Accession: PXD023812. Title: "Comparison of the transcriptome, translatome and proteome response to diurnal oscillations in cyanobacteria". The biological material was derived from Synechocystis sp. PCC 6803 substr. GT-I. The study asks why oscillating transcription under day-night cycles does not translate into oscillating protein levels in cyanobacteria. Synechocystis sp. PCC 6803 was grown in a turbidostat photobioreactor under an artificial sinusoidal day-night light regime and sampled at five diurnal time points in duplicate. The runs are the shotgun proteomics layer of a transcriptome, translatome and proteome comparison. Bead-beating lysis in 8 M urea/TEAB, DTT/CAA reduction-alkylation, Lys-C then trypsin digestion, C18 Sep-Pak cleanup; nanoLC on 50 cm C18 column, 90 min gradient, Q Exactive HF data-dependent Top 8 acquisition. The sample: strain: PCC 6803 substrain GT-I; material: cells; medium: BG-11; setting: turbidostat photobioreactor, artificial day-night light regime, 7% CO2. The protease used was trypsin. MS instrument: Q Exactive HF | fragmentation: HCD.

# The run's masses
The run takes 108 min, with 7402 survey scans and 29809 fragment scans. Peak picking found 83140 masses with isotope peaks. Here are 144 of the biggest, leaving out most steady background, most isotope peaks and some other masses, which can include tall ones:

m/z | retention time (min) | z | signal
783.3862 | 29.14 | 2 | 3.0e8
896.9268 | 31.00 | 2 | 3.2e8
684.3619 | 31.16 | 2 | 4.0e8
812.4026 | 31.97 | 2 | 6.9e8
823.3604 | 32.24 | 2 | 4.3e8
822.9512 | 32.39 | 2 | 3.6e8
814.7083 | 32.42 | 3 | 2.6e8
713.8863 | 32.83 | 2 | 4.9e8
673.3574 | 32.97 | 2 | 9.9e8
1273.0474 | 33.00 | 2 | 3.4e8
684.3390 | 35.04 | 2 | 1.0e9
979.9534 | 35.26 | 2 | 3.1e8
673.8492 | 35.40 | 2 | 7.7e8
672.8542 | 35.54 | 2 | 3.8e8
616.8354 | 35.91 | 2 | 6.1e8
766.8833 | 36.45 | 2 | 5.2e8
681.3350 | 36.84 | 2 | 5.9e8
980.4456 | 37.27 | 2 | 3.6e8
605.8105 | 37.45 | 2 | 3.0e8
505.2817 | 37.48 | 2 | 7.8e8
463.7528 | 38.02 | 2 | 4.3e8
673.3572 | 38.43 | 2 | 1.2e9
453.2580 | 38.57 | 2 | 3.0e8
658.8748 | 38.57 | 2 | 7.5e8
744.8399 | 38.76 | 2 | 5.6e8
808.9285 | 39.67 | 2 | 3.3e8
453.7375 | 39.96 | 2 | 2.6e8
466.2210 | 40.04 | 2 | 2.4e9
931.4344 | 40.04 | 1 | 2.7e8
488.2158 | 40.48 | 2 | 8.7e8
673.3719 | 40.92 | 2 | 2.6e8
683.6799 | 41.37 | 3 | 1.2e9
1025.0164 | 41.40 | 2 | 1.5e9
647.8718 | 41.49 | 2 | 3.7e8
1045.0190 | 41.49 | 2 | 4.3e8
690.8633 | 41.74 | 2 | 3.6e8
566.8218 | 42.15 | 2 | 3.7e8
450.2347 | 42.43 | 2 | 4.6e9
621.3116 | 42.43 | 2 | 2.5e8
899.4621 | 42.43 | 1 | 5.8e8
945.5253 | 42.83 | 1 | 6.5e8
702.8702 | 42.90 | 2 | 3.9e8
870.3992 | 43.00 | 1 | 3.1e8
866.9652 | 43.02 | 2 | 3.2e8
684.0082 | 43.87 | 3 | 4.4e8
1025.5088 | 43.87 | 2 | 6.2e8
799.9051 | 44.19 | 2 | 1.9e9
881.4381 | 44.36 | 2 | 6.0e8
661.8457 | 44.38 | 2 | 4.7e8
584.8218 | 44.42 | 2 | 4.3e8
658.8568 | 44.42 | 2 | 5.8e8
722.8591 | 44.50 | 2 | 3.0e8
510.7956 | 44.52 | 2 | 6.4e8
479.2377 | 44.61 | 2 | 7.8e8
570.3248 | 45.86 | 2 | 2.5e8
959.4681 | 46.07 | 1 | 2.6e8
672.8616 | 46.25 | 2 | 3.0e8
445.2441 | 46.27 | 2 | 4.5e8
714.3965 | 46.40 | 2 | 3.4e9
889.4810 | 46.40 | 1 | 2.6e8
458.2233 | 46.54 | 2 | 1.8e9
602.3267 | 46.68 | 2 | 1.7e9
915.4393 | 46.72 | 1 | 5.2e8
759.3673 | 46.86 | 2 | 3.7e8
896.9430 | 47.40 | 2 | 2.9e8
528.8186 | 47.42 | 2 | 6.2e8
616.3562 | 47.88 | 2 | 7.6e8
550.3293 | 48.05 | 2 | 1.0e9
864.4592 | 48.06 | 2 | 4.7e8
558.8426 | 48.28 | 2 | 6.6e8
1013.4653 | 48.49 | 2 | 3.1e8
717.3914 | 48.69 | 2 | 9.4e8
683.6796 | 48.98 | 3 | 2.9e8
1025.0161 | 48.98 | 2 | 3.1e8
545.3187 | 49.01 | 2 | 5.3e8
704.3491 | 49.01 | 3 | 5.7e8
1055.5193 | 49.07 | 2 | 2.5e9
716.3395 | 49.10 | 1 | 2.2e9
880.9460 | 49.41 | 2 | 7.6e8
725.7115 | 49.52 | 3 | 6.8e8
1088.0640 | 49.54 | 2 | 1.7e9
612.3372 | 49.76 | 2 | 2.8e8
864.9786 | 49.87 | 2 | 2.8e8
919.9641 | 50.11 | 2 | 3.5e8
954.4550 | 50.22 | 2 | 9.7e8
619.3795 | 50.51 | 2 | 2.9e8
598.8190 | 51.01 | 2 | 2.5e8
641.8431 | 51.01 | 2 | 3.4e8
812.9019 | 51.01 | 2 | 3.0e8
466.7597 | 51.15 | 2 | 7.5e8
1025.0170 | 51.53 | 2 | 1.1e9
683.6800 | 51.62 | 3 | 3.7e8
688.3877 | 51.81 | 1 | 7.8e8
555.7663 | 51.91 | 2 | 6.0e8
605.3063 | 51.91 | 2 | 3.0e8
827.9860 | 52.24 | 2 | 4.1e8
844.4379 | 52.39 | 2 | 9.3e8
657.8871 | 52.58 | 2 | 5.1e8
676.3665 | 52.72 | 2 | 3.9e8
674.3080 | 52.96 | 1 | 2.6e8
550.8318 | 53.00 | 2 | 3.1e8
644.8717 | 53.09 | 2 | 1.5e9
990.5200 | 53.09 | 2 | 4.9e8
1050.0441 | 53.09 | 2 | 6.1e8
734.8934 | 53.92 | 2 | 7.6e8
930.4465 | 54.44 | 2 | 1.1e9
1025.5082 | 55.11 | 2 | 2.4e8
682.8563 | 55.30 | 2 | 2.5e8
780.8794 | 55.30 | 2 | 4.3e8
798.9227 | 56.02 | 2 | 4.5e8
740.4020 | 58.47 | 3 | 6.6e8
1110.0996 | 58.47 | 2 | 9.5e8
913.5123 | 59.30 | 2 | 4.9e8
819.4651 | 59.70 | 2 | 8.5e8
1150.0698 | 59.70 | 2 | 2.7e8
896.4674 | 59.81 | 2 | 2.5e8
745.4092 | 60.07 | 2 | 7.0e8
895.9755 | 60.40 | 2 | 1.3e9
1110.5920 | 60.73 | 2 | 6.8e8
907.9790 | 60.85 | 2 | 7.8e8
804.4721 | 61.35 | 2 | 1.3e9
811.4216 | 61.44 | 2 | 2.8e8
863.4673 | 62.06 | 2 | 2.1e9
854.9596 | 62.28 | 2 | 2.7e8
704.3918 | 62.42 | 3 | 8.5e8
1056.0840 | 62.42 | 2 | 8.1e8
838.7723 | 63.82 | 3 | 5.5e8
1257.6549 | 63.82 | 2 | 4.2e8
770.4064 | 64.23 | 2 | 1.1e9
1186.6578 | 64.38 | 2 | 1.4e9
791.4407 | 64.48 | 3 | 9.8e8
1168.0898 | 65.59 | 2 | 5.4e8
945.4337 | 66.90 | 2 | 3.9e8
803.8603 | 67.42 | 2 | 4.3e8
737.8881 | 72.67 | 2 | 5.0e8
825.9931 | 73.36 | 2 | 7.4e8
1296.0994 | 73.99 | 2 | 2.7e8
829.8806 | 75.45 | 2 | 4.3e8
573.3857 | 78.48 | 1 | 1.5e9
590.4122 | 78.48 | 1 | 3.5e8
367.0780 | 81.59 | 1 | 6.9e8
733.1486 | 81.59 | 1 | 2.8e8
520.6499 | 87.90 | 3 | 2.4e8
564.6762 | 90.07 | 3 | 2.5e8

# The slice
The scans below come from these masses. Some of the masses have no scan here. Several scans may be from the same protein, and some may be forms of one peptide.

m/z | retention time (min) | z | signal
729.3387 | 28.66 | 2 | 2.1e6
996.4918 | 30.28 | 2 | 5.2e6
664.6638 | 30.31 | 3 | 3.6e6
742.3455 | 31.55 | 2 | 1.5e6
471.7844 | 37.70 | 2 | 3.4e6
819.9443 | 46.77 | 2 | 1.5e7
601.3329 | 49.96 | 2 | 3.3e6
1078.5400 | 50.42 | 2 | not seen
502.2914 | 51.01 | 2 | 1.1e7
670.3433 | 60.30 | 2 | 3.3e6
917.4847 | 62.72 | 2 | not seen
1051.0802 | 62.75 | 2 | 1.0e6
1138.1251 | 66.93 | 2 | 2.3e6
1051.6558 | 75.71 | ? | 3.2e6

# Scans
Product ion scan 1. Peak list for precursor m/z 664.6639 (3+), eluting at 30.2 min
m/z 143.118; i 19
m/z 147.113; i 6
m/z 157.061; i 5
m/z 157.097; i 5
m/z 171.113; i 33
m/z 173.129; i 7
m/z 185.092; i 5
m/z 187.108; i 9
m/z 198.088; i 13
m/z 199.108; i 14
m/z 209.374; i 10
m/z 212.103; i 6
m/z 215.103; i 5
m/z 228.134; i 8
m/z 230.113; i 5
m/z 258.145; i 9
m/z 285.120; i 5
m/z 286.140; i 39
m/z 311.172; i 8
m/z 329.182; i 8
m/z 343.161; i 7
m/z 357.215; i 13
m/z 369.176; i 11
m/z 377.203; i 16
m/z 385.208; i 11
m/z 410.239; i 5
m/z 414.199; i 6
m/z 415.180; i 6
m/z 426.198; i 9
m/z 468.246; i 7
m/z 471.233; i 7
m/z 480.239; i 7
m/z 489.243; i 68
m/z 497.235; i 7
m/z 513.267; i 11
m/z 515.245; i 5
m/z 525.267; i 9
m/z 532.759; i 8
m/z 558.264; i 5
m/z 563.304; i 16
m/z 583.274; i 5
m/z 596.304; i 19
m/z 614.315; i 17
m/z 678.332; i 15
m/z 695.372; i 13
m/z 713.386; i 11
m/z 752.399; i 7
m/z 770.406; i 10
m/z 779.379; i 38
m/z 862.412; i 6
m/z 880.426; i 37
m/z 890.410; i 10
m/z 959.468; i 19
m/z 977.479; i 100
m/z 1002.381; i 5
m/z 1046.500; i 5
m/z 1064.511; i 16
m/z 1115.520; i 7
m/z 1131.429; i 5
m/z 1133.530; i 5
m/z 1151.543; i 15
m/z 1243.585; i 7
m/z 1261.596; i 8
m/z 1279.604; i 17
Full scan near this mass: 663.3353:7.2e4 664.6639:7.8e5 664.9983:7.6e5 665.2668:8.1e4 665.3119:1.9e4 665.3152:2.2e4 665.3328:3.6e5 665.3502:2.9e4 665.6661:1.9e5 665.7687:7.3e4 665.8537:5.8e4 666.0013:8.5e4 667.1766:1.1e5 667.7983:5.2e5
Leading candidate: VADVQTVGASSPTTDSVTEK - very strong, 99%
Source protein: Carboxysome assembly protein CcmN (ccmN, P72757)
Peak labels:
ion	m/z
a2	143.118
y1	147.113
int(VG)	157.097
b2	171.113
int(SP)	185.092
int(SV)	187.108
int(PT)	199.108
int(QT-H2O)	212.103
int(DV)	215.103
int(VQ)	228.134
int(QT)	230.113
a3	258.145
b3	286.140
int(VQT-H2O)	311.172
int(VQT)	329.182
int(DVQ)	343.161
a4	357.215
y3	377.203
b4	385.208
int(ADVQ)	414.199
int(PTTD)	415.180
y9-H2O²⁺	480.239
y9²⁺	489.243
b5	513.267
y10²⁺	532.759
y5	563.304
b6-H2O	596.304
b6	614.315
y6	678.332
b7-H2O	695.372
b7	713.386
b8-H2O	752.399
b8	770.406
y7	779.379
y8-H2O	862.412
y8	880.426
y9-H2O	959.468
y9	977.479
y10-H2O	1046.500
y10	1064.511
y11-H2O	1133.530
y11	1151.543
y13-H2O	1261.596
y13	1279.604

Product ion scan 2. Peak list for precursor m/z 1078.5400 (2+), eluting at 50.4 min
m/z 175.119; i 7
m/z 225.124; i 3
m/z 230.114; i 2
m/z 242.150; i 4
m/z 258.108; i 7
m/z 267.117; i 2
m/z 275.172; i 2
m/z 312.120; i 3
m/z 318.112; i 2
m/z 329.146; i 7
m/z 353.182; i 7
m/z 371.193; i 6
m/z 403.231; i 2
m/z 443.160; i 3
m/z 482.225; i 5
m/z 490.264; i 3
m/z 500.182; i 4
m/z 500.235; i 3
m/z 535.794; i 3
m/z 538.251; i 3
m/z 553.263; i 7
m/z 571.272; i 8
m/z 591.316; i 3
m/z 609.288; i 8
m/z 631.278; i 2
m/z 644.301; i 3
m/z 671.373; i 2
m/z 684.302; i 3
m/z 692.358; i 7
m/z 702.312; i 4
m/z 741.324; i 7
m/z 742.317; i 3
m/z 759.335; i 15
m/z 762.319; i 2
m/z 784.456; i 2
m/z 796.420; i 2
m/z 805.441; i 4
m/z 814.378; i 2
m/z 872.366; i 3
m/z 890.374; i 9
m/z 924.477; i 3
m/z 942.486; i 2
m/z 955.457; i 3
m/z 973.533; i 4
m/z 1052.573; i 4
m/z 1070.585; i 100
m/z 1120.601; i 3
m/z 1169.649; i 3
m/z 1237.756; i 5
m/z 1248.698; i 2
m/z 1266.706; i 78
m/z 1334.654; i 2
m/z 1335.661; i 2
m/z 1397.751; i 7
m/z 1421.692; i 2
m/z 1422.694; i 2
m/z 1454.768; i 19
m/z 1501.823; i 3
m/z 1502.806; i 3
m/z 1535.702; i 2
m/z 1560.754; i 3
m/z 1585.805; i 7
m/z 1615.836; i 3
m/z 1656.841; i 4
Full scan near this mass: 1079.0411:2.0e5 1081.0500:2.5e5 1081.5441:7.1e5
Leading candidate: ELQEAMGMPVPPALTTSQQK - very strong, 99%
Source protein: NAD(P)H-quinone oxidoreductase subunit K 1 (ndhK1, P19050)
Peak labels:
ion	m/z
b2-H2O	225.124
int(QE-CO)	230.114
int(LQ)	242.150
int(QE)	258.108
y2	275.172
int(QEA)	329.146
b3-H2O	353.182
b3	371.193
y3	403.231
b4-H2O	482.225
y4	490.264
b4	500.235
y10²⁺	535.794
b5-H2O	553.263
b5	571.272
b6-H2O	684.302
y6	692.358
b6	702.312
b7-H2O	741.324
b7	759.335
y7	805.441
b8-H2O	872.366
b8	890.374
y9	973.533
y10-H2O	1052.573
y10	1070.585
y11	1169.649
y12-H2O	1248.698
y12	1266.706
y13	1397.751
y14	1454.768
y15	1585.805
y16	1656.841

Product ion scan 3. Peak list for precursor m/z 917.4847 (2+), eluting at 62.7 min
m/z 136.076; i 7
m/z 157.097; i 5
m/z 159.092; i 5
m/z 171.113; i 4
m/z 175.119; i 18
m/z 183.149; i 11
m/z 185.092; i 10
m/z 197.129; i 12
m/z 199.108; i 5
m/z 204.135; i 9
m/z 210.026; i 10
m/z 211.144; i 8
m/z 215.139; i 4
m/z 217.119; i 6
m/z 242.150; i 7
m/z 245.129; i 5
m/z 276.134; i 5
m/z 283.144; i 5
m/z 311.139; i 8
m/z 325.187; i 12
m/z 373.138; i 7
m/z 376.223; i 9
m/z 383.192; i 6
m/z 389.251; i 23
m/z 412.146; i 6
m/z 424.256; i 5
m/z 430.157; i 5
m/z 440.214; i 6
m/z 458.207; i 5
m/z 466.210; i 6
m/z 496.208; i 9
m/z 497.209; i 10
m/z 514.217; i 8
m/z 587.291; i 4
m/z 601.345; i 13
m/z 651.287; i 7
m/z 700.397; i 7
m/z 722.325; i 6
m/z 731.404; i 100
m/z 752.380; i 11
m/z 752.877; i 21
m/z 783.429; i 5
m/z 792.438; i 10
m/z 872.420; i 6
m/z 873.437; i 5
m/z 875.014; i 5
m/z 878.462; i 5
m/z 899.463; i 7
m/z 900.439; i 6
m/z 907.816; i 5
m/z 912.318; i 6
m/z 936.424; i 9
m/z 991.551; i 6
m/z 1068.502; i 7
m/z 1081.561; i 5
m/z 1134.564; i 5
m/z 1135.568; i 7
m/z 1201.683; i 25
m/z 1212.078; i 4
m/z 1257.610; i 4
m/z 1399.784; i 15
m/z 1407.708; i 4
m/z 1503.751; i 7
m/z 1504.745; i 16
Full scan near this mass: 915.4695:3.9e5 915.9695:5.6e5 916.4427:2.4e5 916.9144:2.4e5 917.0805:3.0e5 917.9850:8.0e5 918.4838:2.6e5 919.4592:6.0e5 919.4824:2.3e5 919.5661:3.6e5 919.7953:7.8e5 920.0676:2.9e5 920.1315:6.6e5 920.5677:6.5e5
Leading candidate: YSPSPTPILFDVIAEGK - strong, 90%
Source protein: histidine kinase (slr1324, P74004)
Peak labels:
ion	m/z
imm Y	136.076
y2	204.135
int(PSPT)	383.192
y11²⁺	601.345
y13²⁺	700.397
y15-H2O²⁺	783.429
y15²⁺	792.438
y8	878.462
y9	991.551
y11	1201.683
y13	1399.784

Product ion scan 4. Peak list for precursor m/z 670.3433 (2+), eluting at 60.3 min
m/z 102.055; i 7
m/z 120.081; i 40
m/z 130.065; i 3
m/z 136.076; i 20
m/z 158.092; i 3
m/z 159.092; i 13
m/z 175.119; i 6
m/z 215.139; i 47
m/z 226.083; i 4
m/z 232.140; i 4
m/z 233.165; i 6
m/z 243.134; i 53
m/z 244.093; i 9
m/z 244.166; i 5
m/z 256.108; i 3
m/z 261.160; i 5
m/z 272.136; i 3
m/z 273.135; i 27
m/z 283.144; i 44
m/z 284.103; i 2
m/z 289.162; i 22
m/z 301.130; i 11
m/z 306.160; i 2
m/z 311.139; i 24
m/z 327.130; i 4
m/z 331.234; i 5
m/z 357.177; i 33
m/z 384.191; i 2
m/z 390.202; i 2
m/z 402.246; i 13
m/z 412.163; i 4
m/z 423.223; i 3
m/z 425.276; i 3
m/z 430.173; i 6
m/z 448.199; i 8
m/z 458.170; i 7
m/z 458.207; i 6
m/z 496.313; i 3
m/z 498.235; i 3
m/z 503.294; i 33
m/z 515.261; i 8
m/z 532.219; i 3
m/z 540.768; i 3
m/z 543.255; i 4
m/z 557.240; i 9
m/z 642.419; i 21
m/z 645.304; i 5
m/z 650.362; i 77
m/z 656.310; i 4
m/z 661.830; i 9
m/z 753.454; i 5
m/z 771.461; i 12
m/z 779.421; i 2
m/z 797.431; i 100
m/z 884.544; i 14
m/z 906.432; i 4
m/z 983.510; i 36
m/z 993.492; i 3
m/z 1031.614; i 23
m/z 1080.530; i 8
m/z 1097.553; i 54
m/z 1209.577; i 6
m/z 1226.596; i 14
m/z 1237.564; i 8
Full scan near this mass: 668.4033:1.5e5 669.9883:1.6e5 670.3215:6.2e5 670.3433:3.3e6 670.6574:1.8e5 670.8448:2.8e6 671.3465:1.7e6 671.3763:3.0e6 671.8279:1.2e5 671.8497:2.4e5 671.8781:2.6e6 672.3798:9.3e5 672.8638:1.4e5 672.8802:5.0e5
Leading candidate: IENWFFTLGGR - very strong, 99%
Source protein: Slr0731 protein (slr0731, P72675)
Peak labels:
ion	m/z
imm E	102.055
imm F	120.081
y1-NH3	158.092
imm W	159.092
y1	175.119
a2	215.139
int(EN-H2O)	226.083
y2	232.140
b2	243.134
int(EN)	244.093
y3-NH3	272.136
int(NW-CO)	273.135
y3	289.162
int(NW)	301.130
b3	357.177
y4	402.246
int(ENW-H2O)	412.163
int(ENW)	430.173
int(NWF)	448.199
y5	503.294
a4	515.261
y9-NH3²⁺	540.768
b4	543.255
y6	650.362
prec-NH3²⁺	661.830
y7-H2O	779.421
y7	797.431
y8	983.510
y9-NH3	1080.530
y9	1097.553
y10-NH3	1209.577
y10	1226.596

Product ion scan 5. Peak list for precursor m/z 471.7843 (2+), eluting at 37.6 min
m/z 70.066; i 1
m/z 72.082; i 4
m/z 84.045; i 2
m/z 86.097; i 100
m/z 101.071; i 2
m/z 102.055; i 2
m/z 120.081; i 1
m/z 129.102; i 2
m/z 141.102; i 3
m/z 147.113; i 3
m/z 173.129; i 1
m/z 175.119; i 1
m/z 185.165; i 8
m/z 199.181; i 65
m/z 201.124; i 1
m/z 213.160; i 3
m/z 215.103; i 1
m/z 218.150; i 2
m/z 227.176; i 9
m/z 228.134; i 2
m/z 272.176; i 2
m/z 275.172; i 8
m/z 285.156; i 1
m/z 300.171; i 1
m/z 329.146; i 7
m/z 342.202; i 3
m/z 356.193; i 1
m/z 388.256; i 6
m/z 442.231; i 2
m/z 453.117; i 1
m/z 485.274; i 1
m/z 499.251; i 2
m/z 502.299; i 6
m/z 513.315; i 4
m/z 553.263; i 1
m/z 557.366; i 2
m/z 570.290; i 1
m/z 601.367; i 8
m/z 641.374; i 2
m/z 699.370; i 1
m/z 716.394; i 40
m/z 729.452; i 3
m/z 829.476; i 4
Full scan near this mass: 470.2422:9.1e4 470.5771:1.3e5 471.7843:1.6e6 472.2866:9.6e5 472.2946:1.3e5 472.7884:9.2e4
Leading candidate: LIDVNLGAK - very strong, 99%
Source protein: Iron-sulfur cluster assembly SufBD family protein slr0076 (slr0076, Q55792)
Peak labels:
ion	m/z
imm V	72.082
imm L/I	86.097
y1-H2O	129.102
y1	147.113
a2	199.181
y2-NH3	201.124
int(DV)	215.103
y2	218.150
b2	227.176
int(NL)	228.134
y3	275.172
int(NLG)	285.156
int(DVN)	329.146
b3	342.202
int(NLGA)	356.193
y4	388.256
int(IDVN)	442.231
y5-NH3	485.274
y5	502.299
y6	601.367
y7-NH3	699.370
y7	716.394
y8	829.476

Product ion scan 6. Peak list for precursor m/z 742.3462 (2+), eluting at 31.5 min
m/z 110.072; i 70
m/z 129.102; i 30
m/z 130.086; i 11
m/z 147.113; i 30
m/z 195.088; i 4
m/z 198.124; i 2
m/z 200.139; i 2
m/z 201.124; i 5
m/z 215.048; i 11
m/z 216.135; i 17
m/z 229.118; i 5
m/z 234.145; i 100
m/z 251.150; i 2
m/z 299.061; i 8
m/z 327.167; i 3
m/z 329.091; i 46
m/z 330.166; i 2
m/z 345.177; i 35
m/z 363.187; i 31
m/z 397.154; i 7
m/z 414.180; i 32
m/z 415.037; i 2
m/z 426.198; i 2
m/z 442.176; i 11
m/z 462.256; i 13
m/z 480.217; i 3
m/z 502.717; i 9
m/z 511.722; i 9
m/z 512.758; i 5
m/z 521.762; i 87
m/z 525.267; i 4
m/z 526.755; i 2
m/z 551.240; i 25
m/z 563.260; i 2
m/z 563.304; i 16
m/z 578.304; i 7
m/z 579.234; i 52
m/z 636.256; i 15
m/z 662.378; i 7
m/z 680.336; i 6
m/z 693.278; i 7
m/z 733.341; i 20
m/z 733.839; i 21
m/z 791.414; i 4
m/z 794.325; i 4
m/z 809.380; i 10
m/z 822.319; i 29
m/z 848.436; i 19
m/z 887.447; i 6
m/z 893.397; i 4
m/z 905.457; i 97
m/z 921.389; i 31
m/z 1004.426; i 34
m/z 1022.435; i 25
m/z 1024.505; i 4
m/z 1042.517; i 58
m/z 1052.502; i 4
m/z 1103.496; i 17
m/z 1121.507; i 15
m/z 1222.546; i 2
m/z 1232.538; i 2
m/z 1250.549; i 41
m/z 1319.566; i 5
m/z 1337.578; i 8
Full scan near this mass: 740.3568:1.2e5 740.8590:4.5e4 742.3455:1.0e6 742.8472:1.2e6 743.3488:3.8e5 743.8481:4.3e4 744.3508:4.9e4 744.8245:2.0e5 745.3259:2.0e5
Leading candidate: C(pyrocam)ANIHGGEVTVESK - moderate, 75% or something else - very weak, 25%
Source protein: histidine kinase (slr1324, P74004), if the peptide is right
Peak labels:
ion	m/z
imm H	110.072
y1-H2O	129.102
y1-NH3	130.086
y1	147.113
int(HG)	195.088
int(VT)	201.124
b2	215.048
y2-H2O	216.135
int(EV)	229.118
y2	234.145
int(IH)	251.150
b3	329.091
int(EVT)	330.166
y3-H2O	345.177
y3	363.187
a4	414.180
b4	442.176
y4	462.256
b10-H2O²⁺	502.717
b10²⁺	511.722
y10-H2O²⁺	512.758
y10²⁺	521.762
a5	551.240
y5	563.304
y11²⁺	578.304
b5	579.234
b6	636.256
y6	662.378
b7	693.278
prec-H2O²⁺	733.341
prec-NH3²⁺	733.839
y7	791.414
a8	794.325
b8	822.319
y8	848.436
y9-H2O	887.447
a9	893.397
y9	905.457
b9	921.389
b10-H2O	1004.426
b10	1022.435
y10-H2O	1024.505
y10	1042.517
b11-H2O	1103.496
b11	1121.507
a12	1222.546
b12-H2O	1232.538
b12	1250.549
b13-H2O	1319.566
b13	1337.578

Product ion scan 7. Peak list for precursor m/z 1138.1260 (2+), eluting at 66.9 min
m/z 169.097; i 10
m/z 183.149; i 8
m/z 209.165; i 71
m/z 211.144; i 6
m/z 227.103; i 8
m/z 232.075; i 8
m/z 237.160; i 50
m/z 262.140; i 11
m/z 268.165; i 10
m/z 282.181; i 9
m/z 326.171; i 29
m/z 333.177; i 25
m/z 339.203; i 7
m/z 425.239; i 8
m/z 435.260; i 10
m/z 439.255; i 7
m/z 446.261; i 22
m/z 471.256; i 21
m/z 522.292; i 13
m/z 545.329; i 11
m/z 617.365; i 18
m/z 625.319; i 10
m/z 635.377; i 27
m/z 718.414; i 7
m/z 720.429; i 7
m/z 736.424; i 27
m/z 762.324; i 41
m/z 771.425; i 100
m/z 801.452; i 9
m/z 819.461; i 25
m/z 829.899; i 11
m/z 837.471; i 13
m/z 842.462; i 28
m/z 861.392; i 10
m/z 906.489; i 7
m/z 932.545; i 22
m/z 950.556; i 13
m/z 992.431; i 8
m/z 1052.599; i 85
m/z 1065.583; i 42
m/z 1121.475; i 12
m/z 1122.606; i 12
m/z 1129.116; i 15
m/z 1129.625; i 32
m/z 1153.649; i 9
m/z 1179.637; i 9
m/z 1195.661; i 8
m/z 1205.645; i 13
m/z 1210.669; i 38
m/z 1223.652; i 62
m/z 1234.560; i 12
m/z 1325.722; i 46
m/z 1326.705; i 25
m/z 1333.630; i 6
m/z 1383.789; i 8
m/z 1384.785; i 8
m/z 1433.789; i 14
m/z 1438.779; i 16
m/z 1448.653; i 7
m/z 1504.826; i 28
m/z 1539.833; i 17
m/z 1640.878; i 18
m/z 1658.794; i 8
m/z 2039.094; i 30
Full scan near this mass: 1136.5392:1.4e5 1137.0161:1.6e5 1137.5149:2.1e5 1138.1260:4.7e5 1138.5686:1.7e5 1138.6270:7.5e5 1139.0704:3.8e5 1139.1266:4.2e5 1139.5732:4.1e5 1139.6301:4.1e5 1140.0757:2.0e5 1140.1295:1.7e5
Leading candidate: not identified

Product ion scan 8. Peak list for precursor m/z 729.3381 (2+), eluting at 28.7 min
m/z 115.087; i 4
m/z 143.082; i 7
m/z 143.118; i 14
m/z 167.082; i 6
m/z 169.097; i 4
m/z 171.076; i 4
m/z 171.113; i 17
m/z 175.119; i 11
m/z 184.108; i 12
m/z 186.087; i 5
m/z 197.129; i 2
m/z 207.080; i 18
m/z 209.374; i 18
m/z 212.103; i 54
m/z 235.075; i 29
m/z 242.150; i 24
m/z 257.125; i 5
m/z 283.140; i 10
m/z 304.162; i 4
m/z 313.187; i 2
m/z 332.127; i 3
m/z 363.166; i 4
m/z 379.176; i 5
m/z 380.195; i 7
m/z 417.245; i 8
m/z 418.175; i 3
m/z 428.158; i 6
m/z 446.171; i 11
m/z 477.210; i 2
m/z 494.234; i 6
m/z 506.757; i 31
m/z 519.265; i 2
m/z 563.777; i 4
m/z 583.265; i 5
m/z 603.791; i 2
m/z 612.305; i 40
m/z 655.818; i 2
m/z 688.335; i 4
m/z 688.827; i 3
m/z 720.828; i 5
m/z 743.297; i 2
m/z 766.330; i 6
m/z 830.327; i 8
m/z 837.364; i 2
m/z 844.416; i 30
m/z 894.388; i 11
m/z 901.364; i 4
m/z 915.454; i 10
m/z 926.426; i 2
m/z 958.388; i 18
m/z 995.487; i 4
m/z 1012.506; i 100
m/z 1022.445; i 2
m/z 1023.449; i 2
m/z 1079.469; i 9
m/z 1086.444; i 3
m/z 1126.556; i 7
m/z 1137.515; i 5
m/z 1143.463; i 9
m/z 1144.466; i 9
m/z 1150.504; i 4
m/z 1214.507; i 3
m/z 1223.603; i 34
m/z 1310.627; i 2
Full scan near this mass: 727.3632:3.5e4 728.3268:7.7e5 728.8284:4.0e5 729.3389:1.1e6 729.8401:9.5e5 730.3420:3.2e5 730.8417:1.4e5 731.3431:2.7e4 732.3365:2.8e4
Leading candidate: M(ox)SPNPANPTDLER - very strong, 99%
Source protein: NAD(P)H-quinone oxidoreductase subunit K 1 (ndhK1, P19050)
Peak labels:
ion	m/z
int(PA)	169.097
b2-CH4SO	171.076
y1	175.119
int(PN-CO)	184.108
int(AN)	186.087
a2	207.080
int(PN)	212.103
b2	235.075
int(NPA)	283.140
y2	304.162
b3	332.127
int(PNPA)	380.195
y3	417.245
a4	418.175
b4-H2O	428.158
b4	446.171
int(PNPAN)	494.234
y9²⁺	506.757
y10²⁺	563.777
y11-NH3²⁺	603.791
y11²⁺	612.305
y12²⁺	655.818
prec-NH3²⁺	720.828
y7	844.416
y8	915.454
y9-NH3	995.487
y9	1012.506
y10	1126.556
y11	1223.603
y12	1310.627
Likely co-fragmented peptide: GIAAGQGASC(cam)GFGM(ox)R (2+), giving b2 171.113, b3 242.150, b4 313.187, y3 379.176, y5 583.265, y6 743.297, y7 830.327, y8 901.364, y9 958.388, y10 1086.444, y11 1143.463, y12 1214.507

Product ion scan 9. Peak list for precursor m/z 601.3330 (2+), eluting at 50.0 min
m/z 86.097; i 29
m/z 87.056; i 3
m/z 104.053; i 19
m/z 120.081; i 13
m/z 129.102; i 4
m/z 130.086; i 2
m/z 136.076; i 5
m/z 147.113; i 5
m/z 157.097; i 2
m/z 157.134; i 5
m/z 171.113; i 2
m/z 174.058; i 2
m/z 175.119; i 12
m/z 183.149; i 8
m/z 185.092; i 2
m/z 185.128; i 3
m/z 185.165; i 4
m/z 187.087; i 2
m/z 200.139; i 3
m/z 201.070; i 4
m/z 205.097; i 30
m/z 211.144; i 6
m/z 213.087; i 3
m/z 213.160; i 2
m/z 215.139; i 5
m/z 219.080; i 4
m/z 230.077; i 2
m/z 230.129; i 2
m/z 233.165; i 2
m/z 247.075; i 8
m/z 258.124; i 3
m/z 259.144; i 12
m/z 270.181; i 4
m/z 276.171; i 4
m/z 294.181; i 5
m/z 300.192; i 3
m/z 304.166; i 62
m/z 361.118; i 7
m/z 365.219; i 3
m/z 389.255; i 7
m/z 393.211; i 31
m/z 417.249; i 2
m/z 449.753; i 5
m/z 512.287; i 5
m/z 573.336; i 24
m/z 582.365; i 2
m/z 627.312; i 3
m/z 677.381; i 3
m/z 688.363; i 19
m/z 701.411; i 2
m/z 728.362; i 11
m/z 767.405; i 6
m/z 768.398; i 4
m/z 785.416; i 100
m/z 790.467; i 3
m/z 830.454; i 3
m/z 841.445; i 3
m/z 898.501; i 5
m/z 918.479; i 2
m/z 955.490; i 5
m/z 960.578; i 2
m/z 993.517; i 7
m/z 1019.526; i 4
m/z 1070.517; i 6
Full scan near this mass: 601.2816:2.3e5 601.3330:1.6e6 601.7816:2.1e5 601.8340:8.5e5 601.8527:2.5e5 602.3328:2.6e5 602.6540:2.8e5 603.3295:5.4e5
Leading candidate: FGVLPN(deam)GLVER - very strong, 98%
Source protein: Sll1691 protein (sll1691, P73708)
Peak labels:
ion	m/z
imm L/I	86.097
imm F	120.081
int(GV-CO)	129.102
int(GV)	157.097
int(GL)	171.113
y1	175.119
int(LP-CO)	183.149
int(PN(deam)-CO)	185.092
int(VL-CO)	185.165
b2-H2O	187.087
b2	205.097
int(LP)	211.144
int(PN(deam))	213.087
int(VL)	213.160
int(GVL)	270.181
a3	276.171
b3	304.166
a4	389.255
y7²⁺	393.211
b4	417.249
y8²⁺	449.753
y5	573.336
y6	688.363
y7-H2O	767.405
y7	785.416
b9	898.501

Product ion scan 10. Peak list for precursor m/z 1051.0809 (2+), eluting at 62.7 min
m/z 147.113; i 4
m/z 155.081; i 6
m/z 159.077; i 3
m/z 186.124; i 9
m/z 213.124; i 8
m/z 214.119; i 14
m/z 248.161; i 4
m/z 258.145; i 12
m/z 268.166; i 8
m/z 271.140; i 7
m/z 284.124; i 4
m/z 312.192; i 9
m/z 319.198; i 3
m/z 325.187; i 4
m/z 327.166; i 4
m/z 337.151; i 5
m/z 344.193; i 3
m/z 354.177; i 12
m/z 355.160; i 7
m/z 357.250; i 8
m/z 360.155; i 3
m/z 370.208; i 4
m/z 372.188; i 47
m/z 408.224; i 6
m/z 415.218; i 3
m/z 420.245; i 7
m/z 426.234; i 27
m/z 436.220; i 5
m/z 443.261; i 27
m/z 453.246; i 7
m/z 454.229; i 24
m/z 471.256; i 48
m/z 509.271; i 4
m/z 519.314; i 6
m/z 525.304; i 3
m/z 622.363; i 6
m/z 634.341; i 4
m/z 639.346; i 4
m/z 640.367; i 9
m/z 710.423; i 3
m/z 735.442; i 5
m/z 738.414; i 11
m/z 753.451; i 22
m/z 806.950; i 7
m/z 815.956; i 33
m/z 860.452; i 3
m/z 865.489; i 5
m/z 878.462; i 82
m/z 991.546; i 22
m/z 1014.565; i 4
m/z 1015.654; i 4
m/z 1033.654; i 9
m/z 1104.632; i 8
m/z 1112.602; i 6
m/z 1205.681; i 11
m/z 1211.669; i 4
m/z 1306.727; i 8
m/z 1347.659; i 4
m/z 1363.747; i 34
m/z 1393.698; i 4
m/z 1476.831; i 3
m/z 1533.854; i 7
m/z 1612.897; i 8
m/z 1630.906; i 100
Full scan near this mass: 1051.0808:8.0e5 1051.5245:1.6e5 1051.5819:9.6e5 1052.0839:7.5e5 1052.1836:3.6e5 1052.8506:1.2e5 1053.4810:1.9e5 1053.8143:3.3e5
Leading candidate: TGVNVPGIGTTIIPFDVTATK - very strong, 99%
Source protein: Slr2018 protein (slr2018, P73238)
Peak labels:
ion	m/z
y1	147.113
int(PG)	155.081
b2	159.077
int(VN-CO)	186.124
int(VN)	214.119
y2	248.161
b3	258.145
int(PGI)	268.166
int(GVN)	271.140
y3	319.198
int(PGIG)	325.187
a4	344.193
b4-H2O	354.177
b4-NH3	355.160
int(PFD)	360.155
int(GVNV)	370.208
b4	372.188
y4	420.245
int(PGIGT)	426.234
a5	443.261
b5-H2O	453.246
b5-NH3	454.229
b5	471.256
y5	519.314
y6	634.341
a8	710.423
b8	738.414
y16-H2O²⁺	806.950
y16²⁺	815.956
y8-H2O	860.452
y17²⁺	865.489
y8	878.462
y9	991.546
y10	1104.632
y11	1205.681
y12	1306.727
y13	1363.747
y14	1476.831
y15	1533.854
y16-H2O	1612.897
y16	1630.906

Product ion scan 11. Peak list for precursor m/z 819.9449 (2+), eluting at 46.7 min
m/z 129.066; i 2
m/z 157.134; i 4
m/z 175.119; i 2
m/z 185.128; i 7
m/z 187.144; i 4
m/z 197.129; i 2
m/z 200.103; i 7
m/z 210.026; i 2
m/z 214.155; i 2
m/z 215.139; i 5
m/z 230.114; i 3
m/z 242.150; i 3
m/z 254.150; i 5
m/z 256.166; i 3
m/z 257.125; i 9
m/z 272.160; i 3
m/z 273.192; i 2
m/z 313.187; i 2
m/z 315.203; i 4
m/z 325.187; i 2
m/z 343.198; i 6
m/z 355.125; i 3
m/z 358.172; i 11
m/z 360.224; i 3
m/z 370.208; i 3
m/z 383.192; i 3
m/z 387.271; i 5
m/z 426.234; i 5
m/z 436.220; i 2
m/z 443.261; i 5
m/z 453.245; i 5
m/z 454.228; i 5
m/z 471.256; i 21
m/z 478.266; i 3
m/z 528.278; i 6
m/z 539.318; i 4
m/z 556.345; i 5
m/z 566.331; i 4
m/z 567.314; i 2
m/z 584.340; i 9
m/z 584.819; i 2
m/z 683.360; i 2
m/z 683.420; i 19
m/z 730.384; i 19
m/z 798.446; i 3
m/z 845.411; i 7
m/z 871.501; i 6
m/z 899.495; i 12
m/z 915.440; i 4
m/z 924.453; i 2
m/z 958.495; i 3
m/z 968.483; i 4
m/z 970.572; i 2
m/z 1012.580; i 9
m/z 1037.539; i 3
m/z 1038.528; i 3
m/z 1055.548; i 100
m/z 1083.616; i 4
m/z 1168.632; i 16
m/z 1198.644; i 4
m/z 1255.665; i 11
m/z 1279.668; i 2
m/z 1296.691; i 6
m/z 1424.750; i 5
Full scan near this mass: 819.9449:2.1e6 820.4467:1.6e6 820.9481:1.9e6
Leading candidate: ITGAQLPLDGGNDRVI - very strong, 99%
Source protein: Short-chain alcohol dehydrogenase family (slr1208, P73359)
Peak labels:
ion	m/z
int(GA)	129.066
a2	187.144
b2-H2O	197.129
int(AQ)	200.103
int(QL-CO)	214.155
b2	215.139
int(TGA)	230.114
int(QL)	242.150
b3-H2O	254.150
int(GAQ)	257.125
b3	272.160
int(AQL)	313.187
a4	315.203
b4-H2O	325.187
b4	343.198
int(TGAQ)	358.172
int(GAQL)	370.208
int(PLDG)	383.192
y3	387.271
a5	443.261
b5-H2O	453.245
b5-NH3	454.228
b5	471.256
y10²⁺	528.278
a6	556.345
b6-H2O	566.331
b6-NH3	567.314
b6	584.340
y11²⁺	584.819
y7	730.384
y8	845.411
y9	958.495
y10-H2O	1037.539
y10-NH3	1038.528
y10	1055.548
y11	1168.632
y12-NH3	1279.668
y12	1296.691
y14	1424.750

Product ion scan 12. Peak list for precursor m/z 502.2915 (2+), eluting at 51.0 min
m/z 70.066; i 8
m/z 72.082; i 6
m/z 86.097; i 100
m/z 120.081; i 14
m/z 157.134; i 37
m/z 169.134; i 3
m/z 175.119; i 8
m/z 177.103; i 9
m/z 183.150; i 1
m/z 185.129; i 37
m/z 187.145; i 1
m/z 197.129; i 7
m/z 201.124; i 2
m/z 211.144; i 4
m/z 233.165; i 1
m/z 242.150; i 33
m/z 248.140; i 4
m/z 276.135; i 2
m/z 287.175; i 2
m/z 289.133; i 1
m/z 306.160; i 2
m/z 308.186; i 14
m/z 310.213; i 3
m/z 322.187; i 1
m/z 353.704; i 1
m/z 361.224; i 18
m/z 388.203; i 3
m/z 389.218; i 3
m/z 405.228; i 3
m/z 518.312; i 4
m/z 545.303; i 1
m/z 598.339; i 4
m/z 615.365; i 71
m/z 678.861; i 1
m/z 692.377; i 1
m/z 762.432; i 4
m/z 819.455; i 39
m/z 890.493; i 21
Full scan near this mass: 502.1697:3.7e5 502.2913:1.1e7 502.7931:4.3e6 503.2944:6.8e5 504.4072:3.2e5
Leading candidate: IAGFPLVMR - very strong, 99%
Source protein: Short-chain alcohol dehydrogenase family (slr1208, P73359)
Peak labels:
ion	m/z
imm P	70.066
imm V	72.082
imm L/I	86.097
imm F	120.081
a2	157.134
y1	175.119
int(PL-CO)	183.150
b2	185.129
int(PL)	211.144
b3	242.150
int(AGF)	276.135
y2-NH3	289.133
y2	306.160
y5²⁺	308.186
int(PLV)	310.213
a4	361.224
y3-NH3	388.203
b4	389.218
y3	405.228
y4	518.312
y5-NH3	598.339
y5	615.365
y6	762.432
y7	819.455
y8	890.493

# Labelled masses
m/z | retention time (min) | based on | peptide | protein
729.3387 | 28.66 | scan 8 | M(ox)SPNPANPTDLER | ndhK1
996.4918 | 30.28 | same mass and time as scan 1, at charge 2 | VADVQTVGASSPTTDSVTEK | ccmN
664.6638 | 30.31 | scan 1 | VADVQTVGASSPTTDSVTEK | ccmN
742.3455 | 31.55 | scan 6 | C(pyrocam)ANIHGGEVTVESK (uncertain) | histidine kinase (P74004), if the peptide is right
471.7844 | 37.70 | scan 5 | LIDVNLGAK | slr0076
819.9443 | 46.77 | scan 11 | ITGAQLPLDGGNDRVI | Short-chain alcohol dehydrogenase family (P73359)
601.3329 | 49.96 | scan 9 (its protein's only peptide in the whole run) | FGVLPN(deam)GLVER | Sll1691 protein (P73708) (rests on one peptide)
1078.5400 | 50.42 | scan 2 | ELQEAMGMPVPPALTTSQQK | ndhK1
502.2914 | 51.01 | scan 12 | IAGFPLVMR | Short-chain alcohol dehydrogenase family (P73359)
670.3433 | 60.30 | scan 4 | IENWFFTLGGR | Slr0731 protein (P72675)
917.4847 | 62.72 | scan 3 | YSPSPTPILFDVIAEGK | histidine kinase (P74004)
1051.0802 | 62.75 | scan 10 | TGVNVPGIGTTIIPFDVTATK | Slr2018 protein (P73238)
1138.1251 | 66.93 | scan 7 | not assigned | -
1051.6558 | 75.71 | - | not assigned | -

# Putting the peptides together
- Scans 2 and 8: 2 peptides of NAD(P)H-quinone oxidoreductase subunit K 1 (ndhK1, P19050). These scans cover residues 1-13 and 223-242 of its 248 residues.
- Scans 11 and 12: 2 peptides of Short-chain alcohol dehydrogenase family (slr1208, P73359). These scans cover residues 254-262 and 642-657 of its 657 residues.